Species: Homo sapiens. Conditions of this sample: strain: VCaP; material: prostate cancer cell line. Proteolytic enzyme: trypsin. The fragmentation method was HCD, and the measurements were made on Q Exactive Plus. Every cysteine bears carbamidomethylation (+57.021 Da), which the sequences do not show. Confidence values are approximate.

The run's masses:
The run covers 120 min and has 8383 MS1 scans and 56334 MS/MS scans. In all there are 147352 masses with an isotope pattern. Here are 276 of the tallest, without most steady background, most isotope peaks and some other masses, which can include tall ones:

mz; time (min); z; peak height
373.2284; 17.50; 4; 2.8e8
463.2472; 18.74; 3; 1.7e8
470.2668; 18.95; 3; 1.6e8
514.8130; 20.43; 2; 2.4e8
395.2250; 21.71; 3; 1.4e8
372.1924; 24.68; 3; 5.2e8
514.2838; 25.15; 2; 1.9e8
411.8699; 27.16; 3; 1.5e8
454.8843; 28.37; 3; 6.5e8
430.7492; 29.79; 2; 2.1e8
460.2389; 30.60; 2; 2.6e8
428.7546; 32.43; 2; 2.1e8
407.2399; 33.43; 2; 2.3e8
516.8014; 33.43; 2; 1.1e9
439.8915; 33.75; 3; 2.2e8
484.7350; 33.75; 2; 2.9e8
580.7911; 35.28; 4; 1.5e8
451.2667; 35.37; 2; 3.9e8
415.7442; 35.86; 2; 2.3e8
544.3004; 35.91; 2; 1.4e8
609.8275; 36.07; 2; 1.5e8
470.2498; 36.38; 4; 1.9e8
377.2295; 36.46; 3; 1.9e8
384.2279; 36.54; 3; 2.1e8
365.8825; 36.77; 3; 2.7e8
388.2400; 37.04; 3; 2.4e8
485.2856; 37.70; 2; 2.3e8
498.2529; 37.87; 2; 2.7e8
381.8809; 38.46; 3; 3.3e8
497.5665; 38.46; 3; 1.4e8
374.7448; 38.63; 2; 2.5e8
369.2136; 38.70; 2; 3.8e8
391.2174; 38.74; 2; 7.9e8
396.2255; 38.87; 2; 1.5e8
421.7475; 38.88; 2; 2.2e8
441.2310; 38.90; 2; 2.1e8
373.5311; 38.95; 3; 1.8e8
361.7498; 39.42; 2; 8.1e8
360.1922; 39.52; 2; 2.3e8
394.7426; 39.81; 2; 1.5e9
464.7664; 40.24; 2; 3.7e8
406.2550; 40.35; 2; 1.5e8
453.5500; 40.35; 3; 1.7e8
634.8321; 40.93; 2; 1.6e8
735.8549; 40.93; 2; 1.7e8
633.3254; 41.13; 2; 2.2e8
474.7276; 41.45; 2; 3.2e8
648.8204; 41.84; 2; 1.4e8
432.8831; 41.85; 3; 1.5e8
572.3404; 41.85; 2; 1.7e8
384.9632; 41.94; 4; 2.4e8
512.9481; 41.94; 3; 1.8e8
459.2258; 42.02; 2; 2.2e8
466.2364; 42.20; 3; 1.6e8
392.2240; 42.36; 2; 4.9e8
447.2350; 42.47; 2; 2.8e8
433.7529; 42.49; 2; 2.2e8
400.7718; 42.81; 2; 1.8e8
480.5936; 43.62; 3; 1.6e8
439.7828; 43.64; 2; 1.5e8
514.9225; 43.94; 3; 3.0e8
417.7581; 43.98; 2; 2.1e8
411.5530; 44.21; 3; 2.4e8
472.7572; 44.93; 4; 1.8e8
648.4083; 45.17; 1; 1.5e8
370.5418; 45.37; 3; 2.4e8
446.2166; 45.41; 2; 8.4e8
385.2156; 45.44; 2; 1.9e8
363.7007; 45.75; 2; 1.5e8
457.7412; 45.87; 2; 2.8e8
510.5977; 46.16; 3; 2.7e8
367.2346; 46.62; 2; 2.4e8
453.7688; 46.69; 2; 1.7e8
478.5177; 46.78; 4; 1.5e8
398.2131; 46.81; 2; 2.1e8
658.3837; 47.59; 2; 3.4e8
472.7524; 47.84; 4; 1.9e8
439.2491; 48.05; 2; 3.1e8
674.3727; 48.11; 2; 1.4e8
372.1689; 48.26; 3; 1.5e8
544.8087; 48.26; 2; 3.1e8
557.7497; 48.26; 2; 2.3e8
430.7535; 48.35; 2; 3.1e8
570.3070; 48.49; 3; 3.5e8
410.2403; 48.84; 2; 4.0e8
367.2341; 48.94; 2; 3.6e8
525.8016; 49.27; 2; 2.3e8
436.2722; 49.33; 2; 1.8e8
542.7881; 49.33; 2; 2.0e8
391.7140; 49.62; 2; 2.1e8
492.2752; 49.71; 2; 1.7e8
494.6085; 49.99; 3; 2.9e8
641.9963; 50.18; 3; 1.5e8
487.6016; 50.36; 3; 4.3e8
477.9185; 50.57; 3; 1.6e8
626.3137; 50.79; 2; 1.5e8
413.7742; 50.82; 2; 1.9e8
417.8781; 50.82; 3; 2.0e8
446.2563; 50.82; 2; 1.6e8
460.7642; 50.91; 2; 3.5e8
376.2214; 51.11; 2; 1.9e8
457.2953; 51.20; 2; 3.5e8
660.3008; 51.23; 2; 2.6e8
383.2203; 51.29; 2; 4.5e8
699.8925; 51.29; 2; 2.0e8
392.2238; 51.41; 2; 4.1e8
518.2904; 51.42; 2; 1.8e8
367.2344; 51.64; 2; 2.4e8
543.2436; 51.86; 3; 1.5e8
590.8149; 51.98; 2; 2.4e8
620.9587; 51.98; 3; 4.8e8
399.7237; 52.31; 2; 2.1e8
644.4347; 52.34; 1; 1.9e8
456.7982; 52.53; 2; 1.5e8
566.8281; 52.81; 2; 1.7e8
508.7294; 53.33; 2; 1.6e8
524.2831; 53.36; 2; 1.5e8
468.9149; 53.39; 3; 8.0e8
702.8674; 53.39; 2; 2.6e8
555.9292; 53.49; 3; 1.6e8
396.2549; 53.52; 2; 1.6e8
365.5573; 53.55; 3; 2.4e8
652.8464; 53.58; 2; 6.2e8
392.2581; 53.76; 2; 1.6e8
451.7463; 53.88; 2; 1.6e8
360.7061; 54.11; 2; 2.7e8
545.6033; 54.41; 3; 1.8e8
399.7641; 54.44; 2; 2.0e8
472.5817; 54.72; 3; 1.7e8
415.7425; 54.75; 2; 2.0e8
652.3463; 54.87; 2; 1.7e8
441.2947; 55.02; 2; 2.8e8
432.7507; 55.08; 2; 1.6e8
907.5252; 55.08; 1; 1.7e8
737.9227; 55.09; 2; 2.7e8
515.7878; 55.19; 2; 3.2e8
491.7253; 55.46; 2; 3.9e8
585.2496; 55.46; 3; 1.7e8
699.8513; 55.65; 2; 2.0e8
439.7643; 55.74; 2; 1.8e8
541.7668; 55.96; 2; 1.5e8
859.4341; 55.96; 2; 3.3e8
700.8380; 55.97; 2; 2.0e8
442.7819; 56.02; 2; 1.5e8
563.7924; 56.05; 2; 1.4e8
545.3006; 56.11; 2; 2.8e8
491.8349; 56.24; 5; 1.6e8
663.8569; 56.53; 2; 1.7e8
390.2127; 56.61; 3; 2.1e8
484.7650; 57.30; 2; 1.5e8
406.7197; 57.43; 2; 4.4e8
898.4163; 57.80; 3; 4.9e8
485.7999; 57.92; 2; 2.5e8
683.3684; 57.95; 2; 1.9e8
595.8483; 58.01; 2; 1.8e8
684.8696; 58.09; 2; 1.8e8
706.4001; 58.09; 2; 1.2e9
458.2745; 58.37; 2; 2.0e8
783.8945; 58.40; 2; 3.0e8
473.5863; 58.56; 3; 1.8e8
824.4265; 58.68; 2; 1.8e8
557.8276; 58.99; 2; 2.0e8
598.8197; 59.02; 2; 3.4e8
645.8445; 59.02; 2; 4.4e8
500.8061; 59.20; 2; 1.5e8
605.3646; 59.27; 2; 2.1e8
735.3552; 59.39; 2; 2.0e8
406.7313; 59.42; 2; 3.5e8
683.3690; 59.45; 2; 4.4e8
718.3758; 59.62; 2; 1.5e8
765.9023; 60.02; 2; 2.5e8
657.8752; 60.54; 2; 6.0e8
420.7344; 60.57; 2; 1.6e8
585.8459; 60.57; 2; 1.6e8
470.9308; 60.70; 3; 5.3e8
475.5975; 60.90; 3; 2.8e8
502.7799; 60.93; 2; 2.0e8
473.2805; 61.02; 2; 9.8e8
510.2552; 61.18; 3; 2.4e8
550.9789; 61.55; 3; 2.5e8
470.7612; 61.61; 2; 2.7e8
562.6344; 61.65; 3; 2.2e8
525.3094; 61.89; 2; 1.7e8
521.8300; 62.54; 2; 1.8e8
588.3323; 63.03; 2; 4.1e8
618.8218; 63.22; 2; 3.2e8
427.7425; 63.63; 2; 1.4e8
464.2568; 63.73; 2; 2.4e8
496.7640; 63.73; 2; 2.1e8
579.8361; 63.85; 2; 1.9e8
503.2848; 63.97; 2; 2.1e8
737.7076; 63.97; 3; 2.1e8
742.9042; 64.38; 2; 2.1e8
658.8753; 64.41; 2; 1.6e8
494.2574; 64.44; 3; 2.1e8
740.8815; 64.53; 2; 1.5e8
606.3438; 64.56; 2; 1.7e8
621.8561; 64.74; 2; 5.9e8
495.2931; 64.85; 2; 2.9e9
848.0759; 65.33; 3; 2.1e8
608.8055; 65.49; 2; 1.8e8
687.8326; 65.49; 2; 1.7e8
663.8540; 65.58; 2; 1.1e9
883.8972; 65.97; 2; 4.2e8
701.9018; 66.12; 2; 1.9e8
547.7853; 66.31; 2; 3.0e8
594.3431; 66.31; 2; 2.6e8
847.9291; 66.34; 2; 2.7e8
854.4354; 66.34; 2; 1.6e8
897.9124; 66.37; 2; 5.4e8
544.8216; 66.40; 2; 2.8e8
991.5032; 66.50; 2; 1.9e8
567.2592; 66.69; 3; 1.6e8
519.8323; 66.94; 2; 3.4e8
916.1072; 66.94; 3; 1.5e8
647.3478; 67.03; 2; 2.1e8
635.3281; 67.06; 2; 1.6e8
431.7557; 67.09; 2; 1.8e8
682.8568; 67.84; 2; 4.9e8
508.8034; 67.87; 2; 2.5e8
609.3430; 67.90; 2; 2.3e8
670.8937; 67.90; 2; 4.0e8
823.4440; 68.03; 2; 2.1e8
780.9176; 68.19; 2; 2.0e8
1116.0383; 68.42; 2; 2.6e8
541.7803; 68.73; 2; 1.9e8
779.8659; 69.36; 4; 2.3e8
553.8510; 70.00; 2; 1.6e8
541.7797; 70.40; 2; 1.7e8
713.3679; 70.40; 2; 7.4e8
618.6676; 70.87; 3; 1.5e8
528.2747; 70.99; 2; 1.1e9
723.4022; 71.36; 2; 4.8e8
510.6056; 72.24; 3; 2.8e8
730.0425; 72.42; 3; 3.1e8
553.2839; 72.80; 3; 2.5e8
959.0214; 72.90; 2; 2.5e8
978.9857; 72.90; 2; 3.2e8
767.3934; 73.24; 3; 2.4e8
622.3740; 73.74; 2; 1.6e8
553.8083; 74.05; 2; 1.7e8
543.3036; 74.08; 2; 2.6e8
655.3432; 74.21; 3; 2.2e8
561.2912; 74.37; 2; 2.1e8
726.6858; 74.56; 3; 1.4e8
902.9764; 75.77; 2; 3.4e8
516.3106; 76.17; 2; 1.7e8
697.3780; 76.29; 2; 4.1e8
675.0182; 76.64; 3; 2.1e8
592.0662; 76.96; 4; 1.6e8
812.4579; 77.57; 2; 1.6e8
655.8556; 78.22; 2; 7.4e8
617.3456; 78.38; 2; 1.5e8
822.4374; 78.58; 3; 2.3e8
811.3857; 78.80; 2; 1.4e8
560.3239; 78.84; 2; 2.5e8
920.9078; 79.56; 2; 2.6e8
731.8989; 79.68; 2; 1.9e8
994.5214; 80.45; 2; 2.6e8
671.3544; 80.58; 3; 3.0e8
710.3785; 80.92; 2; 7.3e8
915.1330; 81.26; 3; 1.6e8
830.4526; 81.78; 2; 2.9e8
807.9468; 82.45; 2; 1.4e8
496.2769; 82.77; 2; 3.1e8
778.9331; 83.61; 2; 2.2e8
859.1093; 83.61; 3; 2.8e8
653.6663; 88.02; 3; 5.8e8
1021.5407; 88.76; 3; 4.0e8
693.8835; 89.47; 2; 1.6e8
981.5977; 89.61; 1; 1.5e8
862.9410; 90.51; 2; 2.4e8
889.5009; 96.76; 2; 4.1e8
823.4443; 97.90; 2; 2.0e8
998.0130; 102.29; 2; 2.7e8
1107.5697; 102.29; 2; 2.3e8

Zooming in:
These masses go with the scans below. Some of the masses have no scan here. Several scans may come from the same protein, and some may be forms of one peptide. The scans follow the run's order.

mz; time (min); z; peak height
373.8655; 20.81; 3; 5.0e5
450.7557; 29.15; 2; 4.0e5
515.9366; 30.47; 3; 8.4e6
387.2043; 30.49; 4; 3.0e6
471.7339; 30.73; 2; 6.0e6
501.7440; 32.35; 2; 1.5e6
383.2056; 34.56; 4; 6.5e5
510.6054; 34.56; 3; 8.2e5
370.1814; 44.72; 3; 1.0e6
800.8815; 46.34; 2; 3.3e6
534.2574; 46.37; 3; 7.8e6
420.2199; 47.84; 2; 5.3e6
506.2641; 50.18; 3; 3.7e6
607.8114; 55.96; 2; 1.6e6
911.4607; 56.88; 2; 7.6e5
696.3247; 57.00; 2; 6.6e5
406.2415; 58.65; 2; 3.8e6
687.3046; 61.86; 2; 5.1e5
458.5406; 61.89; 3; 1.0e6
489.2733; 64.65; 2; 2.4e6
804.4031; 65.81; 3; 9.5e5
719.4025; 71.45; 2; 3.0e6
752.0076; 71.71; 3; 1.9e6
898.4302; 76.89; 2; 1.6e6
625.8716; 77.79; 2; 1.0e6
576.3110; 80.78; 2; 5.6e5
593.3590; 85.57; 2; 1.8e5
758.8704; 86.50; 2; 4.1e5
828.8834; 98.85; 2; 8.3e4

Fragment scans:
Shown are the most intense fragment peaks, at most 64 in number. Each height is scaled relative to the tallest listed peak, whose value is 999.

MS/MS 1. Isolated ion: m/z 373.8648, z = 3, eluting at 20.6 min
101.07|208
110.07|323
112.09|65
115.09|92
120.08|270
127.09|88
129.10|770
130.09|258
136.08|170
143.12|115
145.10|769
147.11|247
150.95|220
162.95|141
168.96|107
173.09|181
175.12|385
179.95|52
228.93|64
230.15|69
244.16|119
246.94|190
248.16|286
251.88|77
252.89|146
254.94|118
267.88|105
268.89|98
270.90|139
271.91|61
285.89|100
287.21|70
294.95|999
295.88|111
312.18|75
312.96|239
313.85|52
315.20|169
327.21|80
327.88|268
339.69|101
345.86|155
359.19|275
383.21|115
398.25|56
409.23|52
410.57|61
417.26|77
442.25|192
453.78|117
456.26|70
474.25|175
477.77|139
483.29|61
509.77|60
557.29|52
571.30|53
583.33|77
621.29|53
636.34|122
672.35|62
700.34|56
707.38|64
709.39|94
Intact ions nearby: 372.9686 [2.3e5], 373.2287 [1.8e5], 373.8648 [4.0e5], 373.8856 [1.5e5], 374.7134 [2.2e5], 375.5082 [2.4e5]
Peptide call: TAGLRPM[Oxidation]ETK, confident
Protein: Glycylpeptide N-tetradecanoyltransferase 1 (NMT1, P30419)
Interpreted peaks:
immonium R-NH3: 112.09
y1-H2O: 129.10
y1-NH3: 130.09
a2: 145.10
y1: 147.11
b2: 173.09
y2-H2O: 230.15
y2: 248.16
internal-GLR: 327.21
y3-H2O: 359.19
y8-CH4SO++: 442.25
y8++: 474.25
y9-CH4SO++: 477.77
y9++: 509.77
y5-CH4SO: 557.29
y5: 621.29

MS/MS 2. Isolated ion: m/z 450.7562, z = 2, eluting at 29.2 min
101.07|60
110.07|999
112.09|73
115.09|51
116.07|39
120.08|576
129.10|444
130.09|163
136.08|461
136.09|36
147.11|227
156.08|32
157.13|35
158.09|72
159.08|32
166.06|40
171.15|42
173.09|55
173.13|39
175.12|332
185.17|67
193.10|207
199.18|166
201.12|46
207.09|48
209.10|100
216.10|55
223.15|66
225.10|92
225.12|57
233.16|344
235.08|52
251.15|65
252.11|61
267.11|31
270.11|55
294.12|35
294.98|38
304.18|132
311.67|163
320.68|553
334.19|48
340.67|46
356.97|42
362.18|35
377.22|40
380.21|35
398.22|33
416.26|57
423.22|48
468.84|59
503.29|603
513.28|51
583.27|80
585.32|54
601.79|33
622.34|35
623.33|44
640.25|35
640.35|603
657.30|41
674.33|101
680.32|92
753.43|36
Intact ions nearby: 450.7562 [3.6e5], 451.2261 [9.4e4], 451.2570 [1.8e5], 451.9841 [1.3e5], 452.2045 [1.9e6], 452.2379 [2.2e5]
Peptide call: FIHSQLR, confident
Protein: Translocating chain-associated membrane protein 2 (TRAM2, Q15035)
Interpreted peaks:
immonium Q: 101.07
immonium H: 110.07
immonium R-NH3: 112.09
immonium F: 120.08
y1-NH3: 158.09
y1: 175.12
internal-HS-H2O: 207.09
internal-SQ: 216.10
internal-IH-CO: 223.15
internal-HS: 225.10
a2: 233.16
internal-IH: 251.15
y5-H2O++: 311.67
y5++: 320.68
y6++: 377.22
b3-H2O: 380.21
b3: 398.22
y3: 416.26
y4: 503.29
y5-H2O: 622.34
y5-NH3: 623.33
y5: 640.35

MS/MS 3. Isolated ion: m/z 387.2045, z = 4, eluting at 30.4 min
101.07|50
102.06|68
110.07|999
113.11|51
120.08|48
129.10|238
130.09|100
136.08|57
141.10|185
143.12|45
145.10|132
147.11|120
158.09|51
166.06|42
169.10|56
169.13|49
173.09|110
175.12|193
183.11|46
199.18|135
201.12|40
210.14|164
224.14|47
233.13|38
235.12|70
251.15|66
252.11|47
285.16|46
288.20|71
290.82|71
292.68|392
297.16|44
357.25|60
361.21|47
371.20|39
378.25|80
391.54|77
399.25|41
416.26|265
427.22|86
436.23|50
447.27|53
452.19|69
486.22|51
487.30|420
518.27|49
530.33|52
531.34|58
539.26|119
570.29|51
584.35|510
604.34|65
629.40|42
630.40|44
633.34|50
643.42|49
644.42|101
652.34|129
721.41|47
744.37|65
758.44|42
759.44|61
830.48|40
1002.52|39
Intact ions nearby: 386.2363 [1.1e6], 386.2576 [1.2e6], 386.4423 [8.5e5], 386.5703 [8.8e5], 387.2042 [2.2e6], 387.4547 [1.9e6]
Peptide call: M[Oxidation]LLHEGQHPAQLR, confident
Protein: Pyrroline-5-carboxylate reductase 3 (PYCR3, Q53H96)
Interpreted peaks:
immonium Q: 101.07
immonium E: 102.06
immonium H: 110.07
internal-PA-CO: 141.10
y1-NH3: 158.09
internal-PA: 169.10
y1: 175.12
a2: 233.13
internal-HP: 235.12
internal-LH: 251.15
y2: 288.20
y5++: 292.68
internal-PAQ: 297.16
y6++: 361.21
p-CH4SO++++: 371.20
y10+++: 391.54
y3: 416.26
b4-CH4SO: 447.27
internal-HEGQ: 452.19
y4: 487.30
y9++: 518.27
y5: 584.35
b6-CH4SO: 633.34
y6: 721.41

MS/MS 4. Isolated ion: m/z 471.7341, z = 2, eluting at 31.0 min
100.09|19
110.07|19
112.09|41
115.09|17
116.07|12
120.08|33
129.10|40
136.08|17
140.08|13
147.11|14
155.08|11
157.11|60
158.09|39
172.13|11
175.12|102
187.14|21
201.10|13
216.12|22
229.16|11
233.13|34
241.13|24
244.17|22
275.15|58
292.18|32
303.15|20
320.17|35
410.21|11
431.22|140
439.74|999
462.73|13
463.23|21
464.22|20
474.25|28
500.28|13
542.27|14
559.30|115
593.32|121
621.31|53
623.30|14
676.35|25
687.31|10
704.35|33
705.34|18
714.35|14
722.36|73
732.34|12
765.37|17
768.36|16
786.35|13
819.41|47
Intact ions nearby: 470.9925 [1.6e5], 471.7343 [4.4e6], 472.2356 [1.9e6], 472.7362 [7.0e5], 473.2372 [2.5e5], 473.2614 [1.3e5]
Peptide call: RYPGFM[Oxidation]R, confident
Protein: Serrate RNA effector molecule homolog (SRRT, Q9BXP5)
Interpreted peaks:
immonium F: 120.08
immonium Y: 136.08
y1-H2O: 157.11
y1-NH3: 158.09
y1: 175.12
a2: 292.18
b2-NH3: 303.15
b2: 320.17
p-CH4SO++: 439.74
p-H2O++: 462.73
p-NH3++: 463.23
b4: 474.25
y5-CH4SO: 559.30
a5: 593.32
b5: 621.31
y5: 623.30
b6-CH4SO: 704.35
y6-CH4SO: 722.36
b6: 768.36
y6: 786.35

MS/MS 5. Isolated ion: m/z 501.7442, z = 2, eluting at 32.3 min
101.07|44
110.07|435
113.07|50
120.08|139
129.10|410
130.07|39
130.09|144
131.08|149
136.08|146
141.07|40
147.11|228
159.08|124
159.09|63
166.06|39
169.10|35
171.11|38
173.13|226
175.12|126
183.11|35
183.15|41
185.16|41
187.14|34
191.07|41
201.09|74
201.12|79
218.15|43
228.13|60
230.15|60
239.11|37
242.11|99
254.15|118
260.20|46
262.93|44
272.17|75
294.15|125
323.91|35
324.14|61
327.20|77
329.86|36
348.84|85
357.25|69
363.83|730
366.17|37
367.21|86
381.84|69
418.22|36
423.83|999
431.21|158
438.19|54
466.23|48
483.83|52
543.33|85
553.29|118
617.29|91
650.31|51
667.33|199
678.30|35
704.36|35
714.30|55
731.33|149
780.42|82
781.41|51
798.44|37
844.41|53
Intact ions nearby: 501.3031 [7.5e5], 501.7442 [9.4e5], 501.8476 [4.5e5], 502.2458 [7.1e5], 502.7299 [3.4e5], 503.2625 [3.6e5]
Peptide call: ASLNWHM[Oxidation]K, confident
Protein: E3 ubiquitin-protein ligase ZFP91 (ZFP91, Q96JP5) (or a close relative)
Interpreted peaks:
immonium H: 110.07
y1-H2O: 129.10
y1-NH3: 130.09
a2: 131.08
b2-H2O: 141.07
y1: 147.11
b2: 159.08
immonium W: 159.09
y2-CH4SO: 230.15
b3-H2O: 254.15
y2: 294.15
y5++: 366.17
y3-CH4SO: 367.21
y3: 431.21
internal-NWH: 438.19
y7++: 466.23
y4-CH4SO: 553.29
y4: 617.29
y5-CH4SO: 667.33
y5-NH3: 714.30
y5: 731.33
y6-CH4SO: 780.42
y6: 844.41

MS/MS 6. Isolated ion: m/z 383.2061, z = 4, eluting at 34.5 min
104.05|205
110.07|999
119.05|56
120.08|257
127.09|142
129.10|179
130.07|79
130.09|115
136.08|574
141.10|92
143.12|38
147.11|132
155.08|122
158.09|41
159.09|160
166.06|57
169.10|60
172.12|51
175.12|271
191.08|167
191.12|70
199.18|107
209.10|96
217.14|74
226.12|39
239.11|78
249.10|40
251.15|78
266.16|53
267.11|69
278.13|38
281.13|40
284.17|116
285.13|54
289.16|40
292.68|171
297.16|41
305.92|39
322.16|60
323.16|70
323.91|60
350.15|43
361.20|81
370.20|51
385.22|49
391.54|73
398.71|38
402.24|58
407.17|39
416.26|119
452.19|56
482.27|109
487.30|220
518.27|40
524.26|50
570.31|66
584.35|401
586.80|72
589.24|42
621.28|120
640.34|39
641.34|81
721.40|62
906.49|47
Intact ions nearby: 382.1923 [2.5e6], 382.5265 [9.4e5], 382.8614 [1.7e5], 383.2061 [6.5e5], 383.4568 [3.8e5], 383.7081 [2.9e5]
Relative to scan 3, the neutral mass is about 15.99 Da lighter. The peaks in common include scan 3's y1, y3, y4, y5, y5++, y6, y9++ and y10+++.
Peptide call: MLLHEGQHPAQLR, confident
Protein: Pyrroline-5-carboxylate reductase 3 (PYCR3, Q53H96)
Interpreted peaks:
immonium M: 104.05
immonium H: 110.07
internal-PA-CO: 141.10
y1-NH3: 158.09
internal-PA: 169.10
y1: 175.12
a2: 217.14
internal-HE-CO: 239.11
internal-HE-H2O: 249.10
internal-LH: 251.15
internal-HE: 267.11
y5++: 292.68
internal-PAQ: 297.16
y10+++: 391.54
y3: 416.26
internal-HEGQ: 452.19
y4: 487.30
y9++: 518.27
y5: 584.35
y10++: 586.80
y6: 721.40
y8: 906.49
Probably co-isolated: YWGPASPTHK [z=3] - y1 147.11, y2 284.17, b2 350.15, y3 385.22, b3 407.17, y4 482.27, y6 640.34

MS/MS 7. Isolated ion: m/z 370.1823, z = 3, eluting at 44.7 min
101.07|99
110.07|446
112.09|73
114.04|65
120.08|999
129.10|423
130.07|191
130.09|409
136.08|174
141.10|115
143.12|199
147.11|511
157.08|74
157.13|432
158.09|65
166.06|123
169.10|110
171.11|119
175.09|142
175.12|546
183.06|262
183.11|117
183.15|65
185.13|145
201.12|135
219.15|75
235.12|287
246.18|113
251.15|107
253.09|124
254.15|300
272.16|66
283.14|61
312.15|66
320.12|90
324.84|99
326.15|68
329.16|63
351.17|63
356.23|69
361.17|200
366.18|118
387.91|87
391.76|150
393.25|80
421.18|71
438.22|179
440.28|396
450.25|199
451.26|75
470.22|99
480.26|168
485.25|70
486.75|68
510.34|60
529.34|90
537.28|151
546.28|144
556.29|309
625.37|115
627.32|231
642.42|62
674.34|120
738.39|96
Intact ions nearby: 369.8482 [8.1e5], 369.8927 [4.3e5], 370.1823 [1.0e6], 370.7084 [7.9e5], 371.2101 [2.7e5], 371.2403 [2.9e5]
Peptide call: APHDFM[Oxidation]FVK as its M+1 isotope, confident
Protein: Dipeptidyl peptidase 8 (DPP8, Q6V1X1)
Interpreted peaks:
immonium H: 110.07
immonium F: 120.08
y1-H2O: 129.10
y1-NH3: 130.09
a2: 141.10
y1: 147.11
b2: 169.10
y2: 246.18
y3: 393.25
b4: 421.18
y7-CH4SO++: 438.22
y7++: 470.22

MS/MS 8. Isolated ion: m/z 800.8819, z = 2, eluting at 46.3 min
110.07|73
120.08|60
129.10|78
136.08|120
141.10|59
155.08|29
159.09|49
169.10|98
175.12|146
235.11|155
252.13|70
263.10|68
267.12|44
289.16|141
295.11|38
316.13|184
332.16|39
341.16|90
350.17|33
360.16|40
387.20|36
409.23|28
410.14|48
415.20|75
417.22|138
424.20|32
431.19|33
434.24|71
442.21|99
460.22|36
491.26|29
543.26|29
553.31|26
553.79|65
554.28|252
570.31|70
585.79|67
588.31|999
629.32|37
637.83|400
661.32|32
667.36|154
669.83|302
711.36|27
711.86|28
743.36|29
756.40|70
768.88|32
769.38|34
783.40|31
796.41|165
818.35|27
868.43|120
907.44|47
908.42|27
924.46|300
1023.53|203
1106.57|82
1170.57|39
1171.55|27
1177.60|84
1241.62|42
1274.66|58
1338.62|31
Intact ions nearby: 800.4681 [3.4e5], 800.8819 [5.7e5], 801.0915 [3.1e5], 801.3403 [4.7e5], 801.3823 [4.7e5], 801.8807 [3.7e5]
Peptide call: DFPAM[Oxidation]VQELHQGGR, confident
Protein: Lysosomal alpha-glucosidase (GAA, P10253)
Interpreted peaks:
immonium H: 110.07
immonium F: 120.08
internal-PA-CO: 141.10
internal-PA: 169.10
y1: 175.12
a2: 235.11
b2: 263.10
y3: 289.16
internal-PAM[Oxidation]: 316.13
a3: 332.16
b3: 360.16
internal-PAM[Oxidation]V: 415.20
y4: 417.22
b4: 431.19
internal-PAM[Oxidation]VQ: 543.26
y10-CH4SO++: 553.79
y5: 554.28
y10++: 585.79
y12-CH4SO++: 637.83
y12-NH3++: 661.32
y6: 667.36
y12++: 669.83
p-CH4SO++: 768.88
p-CH4SO++ isotope: 769.38
y7: 796.41
y8-NH3: 907.44
y8: 924.46
y9: 1023.53
y10-CH4SO: 1106.57
y10: 1170.57
y11-CH4SO: 1177.60
y12-CH4SO: 1274.66

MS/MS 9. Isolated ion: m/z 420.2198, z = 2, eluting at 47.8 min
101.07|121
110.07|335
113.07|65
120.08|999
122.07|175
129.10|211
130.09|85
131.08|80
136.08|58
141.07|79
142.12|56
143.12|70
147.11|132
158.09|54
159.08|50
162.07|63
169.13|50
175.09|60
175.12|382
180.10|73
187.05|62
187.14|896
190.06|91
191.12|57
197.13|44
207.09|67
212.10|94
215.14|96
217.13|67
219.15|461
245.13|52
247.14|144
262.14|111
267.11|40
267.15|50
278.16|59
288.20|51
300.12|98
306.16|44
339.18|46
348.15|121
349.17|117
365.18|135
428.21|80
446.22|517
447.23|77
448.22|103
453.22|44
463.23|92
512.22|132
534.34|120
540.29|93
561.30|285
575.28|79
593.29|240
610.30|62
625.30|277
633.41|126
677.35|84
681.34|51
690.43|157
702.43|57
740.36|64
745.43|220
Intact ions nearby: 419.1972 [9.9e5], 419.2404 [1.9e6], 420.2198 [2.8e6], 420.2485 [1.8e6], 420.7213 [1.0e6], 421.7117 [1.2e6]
Peptide call: VFFPSDK, confident
Protein: Transcription elongation factor, mitochondrial (TEFM, Q96QE5)
Interpreted peaks:
immonium F: 120.08
y1-H2O: 129.10
y1-NH3: 130.09
y1: 147.11
a2: 219.15
b2: 247.14
y2: 262.14
internal-PSD: 300.12
y3: 349.17
y4-H2O: 428.21
y4: 446.22
y5-H2O: 575.28
y5: 593.29
y6: 740.36

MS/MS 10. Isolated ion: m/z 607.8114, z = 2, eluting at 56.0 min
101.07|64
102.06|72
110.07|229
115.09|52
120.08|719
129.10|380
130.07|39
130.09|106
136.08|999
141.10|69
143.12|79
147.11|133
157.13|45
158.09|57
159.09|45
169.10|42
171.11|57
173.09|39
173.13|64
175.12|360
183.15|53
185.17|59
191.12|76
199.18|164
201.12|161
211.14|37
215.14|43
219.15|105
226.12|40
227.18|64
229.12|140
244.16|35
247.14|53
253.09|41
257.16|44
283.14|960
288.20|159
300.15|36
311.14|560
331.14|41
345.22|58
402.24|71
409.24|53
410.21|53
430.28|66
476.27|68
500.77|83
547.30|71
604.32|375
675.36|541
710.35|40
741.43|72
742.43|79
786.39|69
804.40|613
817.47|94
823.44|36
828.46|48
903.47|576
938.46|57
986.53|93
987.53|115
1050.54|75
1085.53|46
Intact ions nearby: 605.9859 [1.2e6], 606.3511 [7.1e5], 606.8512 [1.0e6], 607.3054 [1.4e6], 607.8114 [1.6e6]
Peptide call: unassigned

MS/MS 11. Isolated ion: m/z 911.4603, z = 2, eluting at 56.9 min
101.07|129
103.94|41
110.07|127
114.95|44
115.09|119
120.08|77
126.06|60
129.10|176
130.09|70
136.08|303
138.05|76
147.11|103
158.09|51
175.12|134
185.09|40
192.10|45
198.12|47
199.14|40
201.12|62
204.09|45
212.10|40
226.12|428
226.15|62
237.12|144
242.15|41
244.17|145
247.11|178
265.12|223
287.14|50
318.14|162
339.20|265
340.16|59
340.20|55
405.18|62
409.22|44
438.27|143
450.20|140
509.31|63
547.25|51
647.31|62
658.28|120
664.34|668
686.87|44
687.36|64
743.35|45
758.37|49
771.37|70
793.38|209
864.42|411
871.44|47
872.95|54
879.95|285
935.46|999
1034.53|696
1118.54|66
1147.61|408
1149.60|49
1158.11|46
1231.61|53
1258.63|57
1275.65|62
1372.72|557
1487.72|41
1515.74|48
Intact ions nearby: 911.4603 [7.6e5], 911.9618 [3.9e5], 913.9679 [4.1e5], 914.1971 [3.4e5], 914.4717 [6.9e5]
Peptide call: YTANPQLVAAEPSASFR, confident
Protein: Plexin-B3 (PLXNB3, Q9ULL4)
Interpreted peaks:
immonium Q: 101.07
immonium F: 120.08
immonium Y: 136.08
y1-NH3: 158.09
y1: 175.12
internal-PS: 185.09
internal-PQ-CO: 198.12
internal-NP: 212.10
internal-PQ: 226.12
a2: 237.12
internal-QL: 242.15
b2-H2O: 247.11
b2: 265.12
internal-TAN: 287.14
b3-H2O: 318.14
internal-PQL: 339.20
internal-NPQ: 340.16
y3: 409.22
internal-PQLV: 438.27
b4: 450.20
internal-PQLVA: 509.31
b5: 547.25
y6-NH3: 647.31
b6-NH3: 658.28
y6: 664.34
y13++: 686.87
b7-NH3: 771.37
y7: 793.38
y8: 864.42
y9: 935.46
y10: 1034.53
y11: 1147.61
y13: 1372.72

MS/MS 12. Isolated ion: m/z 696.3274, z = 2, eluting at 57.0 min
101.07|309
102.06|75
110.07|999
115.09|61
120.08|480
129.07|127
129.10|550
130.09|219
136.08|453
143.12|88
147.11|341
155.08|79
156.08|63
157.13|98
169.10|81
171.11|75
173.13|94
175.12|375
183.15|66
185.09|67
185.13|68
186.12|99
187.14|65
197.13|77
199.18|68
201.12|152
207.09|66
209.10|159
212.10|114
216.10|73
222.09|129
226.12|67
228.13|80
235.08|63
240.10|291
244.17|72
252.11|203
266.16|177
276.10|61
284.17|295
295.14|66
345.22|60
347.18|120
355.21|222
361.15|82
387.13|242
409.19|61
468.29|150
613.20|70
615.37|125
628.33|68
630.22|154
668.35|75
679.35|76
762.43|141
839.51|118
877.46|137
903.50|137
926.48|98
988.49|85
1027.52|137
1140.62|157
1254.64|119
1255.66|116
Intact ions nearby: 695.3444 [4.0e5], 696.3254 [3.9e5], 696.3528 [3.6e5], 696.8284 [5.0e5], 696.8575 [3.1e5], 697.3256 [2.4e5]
Peptide call: [Gln->pyro-Glu]-QQM[Oxidation]QDFFLAHK, confident
Protein: Serrate RNA effector molecule homolog (SRRT, Q9BXP5)
Interpreted peaks:
immonium Q: 101.07
immonium H: 110.07
immonium F: 120.08
y1-H2O: 129.10
y1-NH3: 130.09
y1: 147.11
internal-LA-CO: 157.13
internal-LA: 185.13
internal-AH: 209.10
a2: 212.10
b2-H2O: 222.09
b2: 240.10
y2-H2O: 266.16
internal-QM[Oxidation]: 276.10
y2: 284.17
internal-FF: 295.14
y3: 355.21
b3: 387.13
y4: 468.29
b5-NH3: 613.20
y5: 615.37
b5: 630.22
y6: 762.43
y7: 877.46
y8-NH3: 988.49

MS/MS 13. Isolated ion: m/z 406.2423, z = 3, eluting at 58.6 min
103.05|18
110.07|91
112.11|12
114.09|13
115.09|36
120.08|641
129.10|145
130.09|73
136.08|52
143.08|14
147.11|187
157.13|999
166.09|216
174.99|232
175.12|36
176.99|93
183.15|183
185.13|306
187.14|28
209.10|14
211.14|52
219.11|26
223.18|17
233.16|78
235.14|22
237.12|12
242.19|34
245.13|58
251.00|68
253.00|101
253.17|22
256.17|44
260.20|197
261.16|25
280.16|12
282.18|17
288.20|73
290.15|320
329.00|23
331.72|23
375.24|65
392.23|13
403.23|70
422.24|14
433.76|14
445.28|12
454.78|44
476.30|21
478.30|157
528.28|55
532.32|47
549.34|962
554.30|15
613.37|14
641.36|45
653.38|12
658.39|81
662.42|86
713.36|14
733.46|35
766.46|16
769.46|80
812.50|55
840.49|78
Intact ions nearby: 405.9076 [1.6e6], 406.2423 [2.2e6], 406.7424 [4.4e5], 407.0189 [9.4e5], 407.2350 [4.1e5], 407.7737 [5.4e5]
Peptide call: none found

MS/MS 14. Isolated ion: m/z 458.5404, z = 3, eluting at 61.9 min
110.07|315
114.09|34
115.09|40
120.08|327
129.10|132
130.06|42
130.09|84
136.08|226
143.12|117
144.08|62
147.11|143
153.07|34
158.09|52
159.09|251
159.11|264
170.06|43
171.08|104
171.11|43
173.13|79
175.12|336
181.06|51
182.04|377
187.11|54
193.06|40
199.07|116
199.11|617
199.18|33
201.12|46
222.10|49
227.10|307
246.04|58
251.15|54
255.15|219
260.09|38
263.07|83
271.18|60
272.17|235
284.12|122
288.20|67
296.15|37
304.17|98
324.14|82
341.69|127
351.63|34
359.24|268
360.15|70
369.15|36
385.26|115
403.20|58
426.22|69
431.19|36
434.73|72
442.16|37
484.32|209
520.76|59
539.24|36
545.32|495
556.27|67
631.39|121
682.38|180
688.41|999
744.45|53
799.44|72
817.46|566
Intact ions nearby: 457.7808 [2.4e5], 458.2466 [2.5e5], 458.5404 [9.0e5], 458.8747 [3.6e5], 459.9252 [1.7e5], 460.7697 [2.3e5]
Peptide call: DM[Oxidation]AGDWHWALR, confident
Protein: Protein spinster homolog 1 (SPNS1, Q9H2V7)
Interpreted peaks:
immonium H: 110.07
y1-NH3: 158.09
immonium W: 159.09
y1: 175.12
b2-CH4SO: 199.07
b2: 263.07
y2-NH3: 271.18
y2: 288.20
y5++: 341.69
y3: 359.24
y6-NH3++: 426.22
y6++: 434.73
b5-CH4SO: 442.16
y8++: 520.76
y4: 545.32
y9++: 556.27
y5: 682.38

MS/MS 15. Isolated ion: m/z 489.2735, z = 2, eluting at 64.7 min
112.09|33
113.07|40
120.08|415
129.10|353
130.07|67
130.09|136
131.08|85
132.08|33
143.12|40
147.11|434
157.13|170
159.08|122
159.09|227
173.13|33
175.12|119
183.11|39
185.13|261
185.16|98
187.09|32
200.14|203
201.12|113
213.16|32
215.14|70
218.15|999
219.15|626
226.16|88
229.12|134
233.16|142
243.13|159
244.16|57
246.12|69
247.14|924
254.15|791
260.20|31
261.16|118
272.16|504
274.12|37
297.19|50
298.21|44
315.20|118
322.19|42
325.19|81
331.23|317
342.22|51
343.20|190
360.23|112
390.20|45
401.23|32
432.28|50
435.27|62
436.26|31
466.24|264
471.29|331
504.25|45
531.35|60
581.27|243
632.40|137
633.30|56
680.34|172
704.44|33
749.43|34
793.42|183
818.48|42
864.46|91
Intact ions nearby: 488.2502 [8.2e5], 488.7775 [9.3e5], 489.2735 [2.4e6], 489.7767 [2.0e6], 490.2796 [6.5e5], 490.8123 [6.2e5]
Peptide call: LALVDFGSR, confident
Protein: Glutamyl-tRNA(Gln) amidotransferase subunit C, mitochondrial (GATC, O43716)
Interpreted peaks:
immonium R-NH3: 112.09
immonium F: 120.08
a2: 157.13
y1: 175.12
b2: 185.13
b3: 298.21
y4: 466.24
y5: 581.27
y6: 680.34
y7: 793.42
y8: 864.46

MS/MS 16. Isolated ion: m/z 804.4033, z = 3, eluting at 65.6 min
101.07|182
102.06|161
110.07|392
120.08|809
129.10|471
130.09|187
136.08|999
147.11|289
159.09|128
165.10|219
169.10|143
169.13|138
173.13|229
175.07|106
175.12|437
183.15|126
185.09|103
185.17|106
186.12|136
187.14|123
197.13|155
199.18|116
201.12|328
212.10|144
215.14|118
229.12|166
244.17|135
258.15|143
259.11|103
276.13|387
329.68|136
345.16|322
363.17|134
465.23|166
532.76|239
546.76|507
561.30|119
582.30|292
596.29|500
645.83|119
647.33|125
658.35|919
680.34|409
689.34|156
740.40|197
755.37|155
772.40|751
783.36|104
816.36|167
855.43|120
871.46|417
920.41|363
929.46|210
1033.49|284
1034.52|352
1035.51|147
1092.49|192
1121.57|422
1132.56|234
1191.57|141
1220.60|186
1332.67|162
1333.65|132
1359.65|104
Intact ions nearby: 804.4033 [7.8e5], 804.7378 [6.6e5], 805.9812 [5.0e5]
Peptide call: DSPLEHHLYVVSYVNPGEVTR, confident
Protein: Dipeptidyl peptidase 8 (DPP8, Q6V1X1)
Interpreted peaks:
immonium E: 102.06
immonium H: 110.07
immonium Y: 136.08
internal-VT-CO: 173.13
a2: 175.07
y1: 175.12
internal-SP: 185.09
internal-VT: 201.12
internal-NP: 212.10
internal-EV: 229.12
y6++: 329.68
b8++: 465.23
b9++: 546.76
y5: 561.30
b10++: 596.29
b11++: 645.83
y6: 658.35
b12-H2O++: 680.34
b12++: 689.34
y7-NH3: 755.37
y7: 772.40
b7: 816.36
y8: 871.46
b8: 929.46
y9: 1034.52
b9: 1092.49
y10: 1121.57
b10: 1191.57
b12-H2O: 1359.65

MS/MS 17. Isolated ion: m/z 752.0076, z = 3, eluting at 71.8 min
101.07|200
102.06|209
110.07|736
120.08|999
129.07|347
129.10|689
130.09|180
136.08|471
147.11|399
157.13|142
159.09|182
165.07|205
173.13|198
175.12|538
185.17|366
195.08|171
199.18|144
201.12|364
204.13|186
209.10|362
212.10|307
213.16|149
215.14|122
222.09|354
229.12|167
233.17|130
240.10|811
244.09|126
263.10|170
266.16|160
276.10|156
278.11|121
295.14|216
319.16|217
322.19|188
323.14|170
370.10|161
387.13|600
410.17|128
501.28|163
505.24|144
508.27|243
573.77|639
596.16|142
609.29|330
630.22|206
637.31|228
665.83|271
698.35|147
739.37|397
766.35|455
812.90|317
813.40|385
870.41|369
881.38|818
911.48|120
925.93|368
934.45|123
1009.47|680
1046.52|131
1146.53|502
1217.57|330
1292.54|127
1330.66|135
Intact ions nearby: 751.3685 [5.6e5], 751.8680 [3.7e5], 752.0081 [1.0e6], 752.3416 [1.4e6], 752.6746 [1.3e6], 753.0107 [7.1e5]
Relative to scan 12, the neutral mass is about 862.36 Da heavier. Shared peaks include that scan's b2, b3 and b5. Shifted by that mass: that scan's y1 to 1009.47 (y7 here), y2 to 1146.53 (y8 here), y3 to 1217.57 (y9 here), y4 to 1330.66 (y10 here).
Peptide call: [Gln->pyro-Glu]-QQM[Oxidation]QDFFLAHKDEEWFR, confident
Protein: Serrate RNA effector molecule homolog (SRRT, Q9BXP5)
Interpreted peaks:
immonium Q: 101.07
immonium E: 102.06
immonium H: 110.07
immonium F: 120.08
immonium W: 159.09
y1: 175.12
internal-AH: 209.10
a2: 212.10
b2-H2O: 222.09
b2: 240.10
internal-QD: 244.09
internal-DF: 263.10
internal-HK: 266.16
internal-QM[Oxidation]: 276.10
internal-FF: 295.14
y4++: 319.16
y2: 322.19
b3-CH4SO: 323.14
b3-NH3: 370.10
b3: 387.13
internal-DFF: 410.17
y7++: 505.24
y3: 508.27
y8++: 573.77
y9++: 609.29
b5: 630.22
y4: 637.31
y10++: 665.83
y11++: 739.37
y5: 766.35
y12++: 812.90
y12++ isotope: 813.40
y13++: 870.41
y6: 881.38
y14-NH3++: 925.93
y14++: 934.45
y7: 1009.47
y8: 1146.53
y9: 1217.57
y10: 1330.66

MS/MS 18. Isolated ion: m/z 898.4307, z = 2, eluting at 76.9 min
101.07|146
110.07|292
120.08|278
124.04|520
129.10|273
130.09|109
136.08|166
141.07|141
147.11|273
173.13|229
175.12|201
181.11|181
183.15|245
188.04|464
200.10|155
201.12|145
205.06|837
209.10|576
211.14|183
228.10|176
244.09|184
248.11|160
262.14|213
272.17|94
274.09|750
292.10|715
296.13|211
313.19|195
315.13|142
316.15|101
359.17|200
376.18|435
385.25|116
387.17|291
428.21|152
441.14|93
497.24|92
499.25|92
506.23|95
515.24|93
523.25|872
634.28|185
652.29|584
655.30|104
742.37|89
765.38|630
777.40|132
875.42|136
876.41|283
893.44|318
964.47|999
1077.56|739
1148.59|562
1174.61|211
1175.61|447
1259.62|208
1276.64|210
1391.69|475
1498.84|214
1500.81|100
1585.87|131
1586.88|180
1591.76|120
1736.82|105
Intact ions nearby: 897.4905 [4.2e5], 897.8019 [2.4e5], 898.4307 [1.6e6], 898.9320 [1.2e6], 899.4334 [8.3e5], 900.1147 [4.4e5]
Peptide call: GM[Oxidation]SIDQALAQLEFNDK, confident
Protein: Large ribosomal subunit protein uL22m (MRPL22, Q9NWU5)
Interpreted peaks:
immonium Q: 101.07
immonium F: 120.08
y1-H2O: 129.10
y1-NH3: 130.09
b2-CH4SO: 141.07
y1: 147.11
internal-SI-CO: 173.13
internal-QA: 200.10
internal-SI: 201.12
b2: 205.06
b3-CH4SO: 228.10
internal-DQ: 244.09
y2: 262.14
b3-H2O: 274.09
b3: 292.10
internal-QAL: 313.19
internal-DQA: 315.13
internal-SID: 316.15
y3: 376.18
b4-H2O: 387.17
internal-IDQA: 428.21
y4-NH3: 506.23
y4: 523.25
y5-H2O: 634.28
y5: 652.29
b7-CH4SO: 655.30
y6: 765.38
y7-H2O: 875.42
y7-NH3: 876.41
y7: 893.44
y8: 964.47
y9: 1077.56
y10: 1148.59
y11-NH3: 1259.62
y11: 1276.64
y12: 1391.69

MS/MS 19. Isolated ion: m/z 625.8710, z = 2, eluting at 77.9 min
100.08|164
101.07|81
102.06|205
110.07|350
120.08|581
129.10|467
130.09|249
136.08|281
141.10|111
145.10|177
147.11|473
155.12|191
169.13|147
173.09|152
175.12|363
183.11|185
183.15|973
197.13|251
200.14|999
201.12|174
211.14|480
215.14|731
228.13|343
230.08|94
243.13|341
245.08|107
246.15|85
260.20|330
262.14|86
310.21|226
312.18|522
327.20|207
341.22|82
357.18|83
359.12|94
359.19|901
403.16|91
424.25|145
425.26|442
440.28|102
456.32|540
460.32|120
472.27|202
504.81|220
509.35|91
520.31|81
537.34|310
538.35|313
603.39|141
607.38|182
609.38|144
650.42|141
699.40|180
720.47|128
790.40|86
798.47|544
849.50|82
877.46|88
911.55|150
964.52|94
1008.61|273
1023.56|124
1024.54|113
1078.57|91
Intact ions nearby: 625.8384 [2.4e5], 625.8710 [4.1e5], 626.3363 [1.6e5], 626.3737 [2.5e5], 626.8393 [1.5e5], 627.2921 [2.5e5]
Peptide call: LEPIVNLLPDK, confident
Protein: Regulator of MON1-CCZ1 complex (RMC1, Q96DM3)
Interpreted peaks:
immonium E: 102.06
y1-H2O: 129.10
y1-NH3: 130.09
y1: 147.11
a2: 215.14
b2: 243.13
y2: 262.14
internal-PIV: 310.21
internal-IVN: 327.20
internal-NLL: 341.22
y3: 359.19
internal-PIVN: 424.25
internal-IVNL: 440.28
y4: 472.27
y9++: 504.81
internal-PIVNL: 537.34
internal-PIVNLL: 650.42
y6: 699.40
y7: 798.47
y8: 911.55
y9: 1008.61

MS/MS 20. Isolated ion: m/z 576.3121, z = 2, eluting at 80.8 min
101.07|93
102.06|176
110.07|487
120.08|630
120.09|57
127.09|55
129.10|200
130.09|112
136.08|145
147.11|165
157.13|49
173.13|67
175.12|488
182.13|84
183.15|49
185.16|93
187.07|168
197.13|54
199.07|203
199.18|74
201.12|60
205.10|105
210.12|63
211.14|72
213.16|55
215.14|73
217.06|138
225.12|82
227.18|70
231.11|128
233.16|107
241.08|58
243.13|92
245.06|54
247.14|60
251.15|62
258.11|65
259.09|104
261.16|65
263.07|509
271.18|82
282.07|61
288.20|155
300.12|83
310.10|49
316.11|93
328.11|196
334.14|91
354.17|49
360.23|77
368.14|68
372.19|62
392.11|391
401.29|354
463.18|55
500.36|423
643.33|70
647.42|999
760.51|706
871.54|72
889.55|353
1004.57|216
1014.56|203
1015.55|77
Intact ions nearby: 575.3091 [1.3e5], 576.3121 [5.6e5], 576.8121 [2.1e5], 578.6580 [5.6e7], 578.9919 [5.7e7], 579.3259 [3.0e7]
Peptide call: M[Oxidation]DELFVLIR, confident
Protein: MIF4G domain-containing protein (MIF4GD, A9UHW6)
Interpreted peaks:
immonium E: 102.06
immonium F: 120.08
y1: 175.12
internal-VL-CO: 185.16
b2-CH4SO: 199.07
internal-LI-CO: 199.18
internal-VL: 213.16
internal-EL-CO: 215.14
internal-EL-H2O: 225.12
internal-LI: 227.18
internal-LF-CO: 233.16
internal-EL: 243.13
b2-H2O: 245.06
internal-FV: 247.14
internal-LF: 261.16
b2: 263.07
y2-NH3: 271.18
y2: 288.20
b3-CH4SO: 328.11
internal-LFV: 360.23
b3: 392.11
y3: 401.29
y4: 500.36
y5: 647.42
y6: 760.51
y7-H2O: 871.54
y7: 889.55
y8: 1004.57

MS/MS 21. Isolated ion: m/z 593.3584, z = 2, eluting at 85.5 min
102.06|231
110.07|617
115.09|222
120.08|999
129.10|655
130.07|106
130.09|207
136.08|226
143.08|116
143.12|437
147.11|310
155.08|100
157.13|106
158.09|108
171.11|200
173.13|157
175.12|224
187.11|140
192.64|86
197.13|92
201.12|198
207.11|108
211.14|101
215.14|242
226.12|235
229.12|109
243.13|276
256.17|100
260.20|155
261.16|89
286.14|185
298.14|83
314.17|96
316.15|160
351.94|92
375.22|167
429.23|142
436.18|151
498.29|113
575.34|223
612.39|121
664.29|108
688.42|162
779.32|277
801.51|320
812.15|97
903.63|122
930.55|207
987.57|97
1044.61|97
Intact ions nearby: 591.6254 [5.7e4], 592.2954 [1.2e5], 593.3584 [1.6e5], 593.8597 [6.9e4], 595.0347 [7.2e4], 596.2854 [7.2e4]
Peptide call: AALELLSLDLK, confident
Protein: Centrosome-associated protein CEP250 (CEP250, Q9BV73)
Interpreted peaks:
immonium E: 102.06
a2: 115.09
y1-H2O: 129.10
y1-NH3: 130.09
b2: 143.08
y1: 147.11
b3: 256.17
y2: 260.20
internal-ALE: 314.17
internal-SLD: 316.15
y3: 375.22
internal-LSLD: 429.23
b5: 498.29
y5: 575.34
y6: 688.42
y7: 801.51
y8: 930.55

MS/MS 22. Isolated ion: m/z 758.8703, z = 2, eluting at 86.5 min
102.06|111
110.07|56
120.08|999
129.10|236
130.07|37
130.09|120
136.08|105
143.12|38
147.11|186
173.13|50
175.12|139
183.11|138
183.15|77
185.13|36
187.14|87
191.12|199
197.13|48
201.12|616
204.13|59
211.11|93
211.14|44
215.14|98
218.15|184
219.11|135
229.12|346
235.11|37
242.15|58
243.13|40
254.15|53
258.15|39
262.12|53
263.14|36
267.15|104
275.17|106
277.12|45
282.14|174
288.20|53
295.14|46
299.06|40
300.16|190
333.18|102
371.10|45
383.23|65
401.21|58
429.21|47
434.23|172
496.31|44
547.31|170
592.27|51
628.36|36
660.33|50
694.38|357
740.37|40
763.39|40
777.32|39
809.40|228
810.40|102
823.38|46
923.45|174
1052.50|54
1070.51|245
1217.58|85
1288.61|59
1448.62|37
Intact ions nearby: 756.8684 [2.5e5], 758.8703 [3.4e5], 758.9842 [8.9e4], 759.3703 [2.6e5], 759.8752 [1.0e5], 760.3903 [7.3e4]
Peptide call: EVAFFNN[Deamidated]FLTDAK, confident
Protein: Serrate RNA effector molecule homolog (SRRT, Q9BXP5)
Interpreted peaks:
a1: 102.06
immonium F: 120.08
y1-H2O: 129.10
y1-NH3: 130.09
y1: 147.11
internal-LT-CO: 187.14
internal-AF-CO: 191.12
internal-LT-H2O: 197.13
a2: 201.12
b2-H2O: 211.11
internal-LT: 215.14
y2: 218.15
internal-AF: 219.11
b2: 229.12
internal-FN: 262.12
internal-FF-CO: 267.15
b3-H2O: 282.14
internal-FF: 295.14
b3: 300.16
y3: 333.18
b4-H2O: 429.21
y4: 434.23
y5: 547.31
y6: 694.38
y7: 809.40
y8: 923.45
y9-H2O: 1052.50
y9: 1070.51
y10: 1217.58

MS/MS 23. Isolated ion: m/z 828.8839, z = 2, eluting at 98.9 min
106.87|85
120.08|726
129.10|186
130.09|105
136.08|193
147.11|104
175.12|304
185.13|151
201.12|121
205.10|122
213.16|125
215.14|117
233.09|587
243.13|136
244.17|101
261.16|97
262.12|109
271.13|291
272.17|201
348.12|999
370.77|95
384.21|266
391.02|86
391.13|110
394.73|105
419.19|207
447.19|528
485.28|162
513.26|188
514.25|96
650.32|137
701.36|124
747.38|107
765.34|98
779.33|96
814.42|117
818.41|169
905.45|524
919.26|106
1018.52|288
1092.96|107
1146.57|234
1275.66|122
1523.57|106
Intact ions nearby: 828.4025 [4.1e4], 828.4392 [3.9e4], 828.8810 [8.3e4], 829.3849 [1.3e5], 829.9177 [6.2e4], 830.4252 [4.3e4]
Peptide call: [Formyl]-GFDVFNALDLM[Oxidation]ENK, probable
Protein: Glycylpeptide N-tetradecanoyltransferase 1 (NMT1, P30419) (or a close relative)
Interpreted peaks:
immonium F: 120.08
y1-H2O: 129.10
y1-NH3: 130.09
y1: 147.11
a2: 205.10
b2: 233.09
y2: 261.16
b3: 348.12
internal-M[Oxidation]EN: 391.13
a4: 419.19
b4: 447.19
y5: 650.32
y6: 765.34
b7: 779.33

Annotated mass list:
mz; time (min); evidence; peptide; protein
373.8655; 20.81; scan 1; TAGLRPM[Oxidation]ETK; NMT1
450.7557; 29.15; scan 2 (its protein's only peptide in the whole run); FIHSQLR; TRAM2 (rests on one peptide)
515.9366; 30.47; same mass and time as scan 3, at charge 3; M[Oxidation]LLHEGQHPAQLR; PYCR3
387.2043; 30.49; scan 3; M[Oxidation]LLHEGQHPAQLR; PYCR3
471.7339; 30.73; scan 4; RYPGFM[Oxidation]R; SRRT
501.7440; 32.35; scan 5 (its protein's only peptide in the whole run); ASLNWHM[Oxidation]K; ZFP91 (or a close relative) (rests on one peptide)
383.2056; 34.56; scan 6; MLLHEGQHPAQLR; PYCR3
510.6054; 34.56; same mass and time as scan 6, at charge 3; MLLHEGQHPAQLR; PYCR3
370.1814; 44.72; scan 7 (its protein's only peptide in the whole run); APHDFM[Oxidation]FVK as its M+1 isotope; DPP8 (rests on one peptide)
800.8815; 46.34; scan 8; DFPAM[Oxidation]VQELHQGGR; GAA
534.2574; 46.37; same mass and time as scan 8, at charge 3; DFPAM[Oxidation]VQELHQGGR; GAA
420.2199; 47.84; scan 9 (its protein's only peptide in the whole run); VFFPSDK; TEFM (rests on one peptide)
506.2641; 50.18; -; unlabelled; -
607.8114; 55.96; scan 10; unlabelled; -
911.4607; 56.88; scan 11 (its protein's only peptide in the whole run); YTANPQLVAAEPSASFR; PLXNB3 (rests on one peptide)
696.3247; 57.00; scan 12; [Gln->pyro-Glu]-QQM[Oxidation]QDFFLAHK; SRRT
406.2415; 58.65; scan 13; unlabelled; -
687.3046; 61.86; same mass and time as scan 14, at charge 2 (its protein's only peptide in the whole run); DM[Oxidation]AGDWHWALR; SPNS1 (rests on one peptide)
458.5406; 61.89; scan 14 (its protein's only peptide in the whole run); DM[Oxidation]AGDWHWALR; SPNS1 (rests on one peptide)
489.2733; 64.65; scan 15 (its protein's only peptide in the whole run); LALVDFGSR; GATC (rests on one peptide)
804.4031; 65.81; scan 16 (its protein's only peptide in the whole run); DSPLEHHLYVVSYVNPGEVTR; DPP8 (rests on one peptide)
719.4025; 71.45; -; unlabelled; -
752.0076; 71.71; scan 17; [Gln->pyro-Glu]-QQM[Oxidation]QDFFLAHKDEEWFR; SRRT
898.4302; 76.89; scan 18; GM[Oxidation]SIDQALAQLEFNDK; MRPL22
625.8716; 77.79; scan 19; LEPIVNLLPDK; RMC1
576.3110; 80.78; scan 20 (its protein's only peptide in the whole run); M[Oxidation]DELFVLIR; MIF4GD (rests on one peptide)
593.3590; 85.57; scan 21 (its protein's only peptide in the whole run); AALELLSLDLK; CEP250 (rests on one peptide)
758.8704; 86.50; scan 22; EVAFFNN[Deamidated]FLTDAK; SRRT
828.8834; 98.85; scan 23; [Formyl]-GFDVFNALDLM[Oxidation]ENK; NMT1 (or a close relative)

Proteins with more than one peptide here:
- Scans 1 and 23: 2 peptides of Glycylpeptide N-tetradecanoyltransferase 1 (NMT1, P30419). These scans cover residues 335-344 and 446-459 of its 496 residues. 1 of the peptides could also come from a close relative.
- Scans 4, 12, 17 and 22: 4 peptides of Serrate RNA effector molecule homolog (SRRT, Q9BXP5). These scans cover residues 182-198, 443-449 and 746-758 of its 876 residues.
- Scans 7 and 16: 2 peptides of Dipeptidyl peptidase 8 (DPP8, Q6V1X1). These scans cover residues 79-87 and 545-565 of its 898 residues.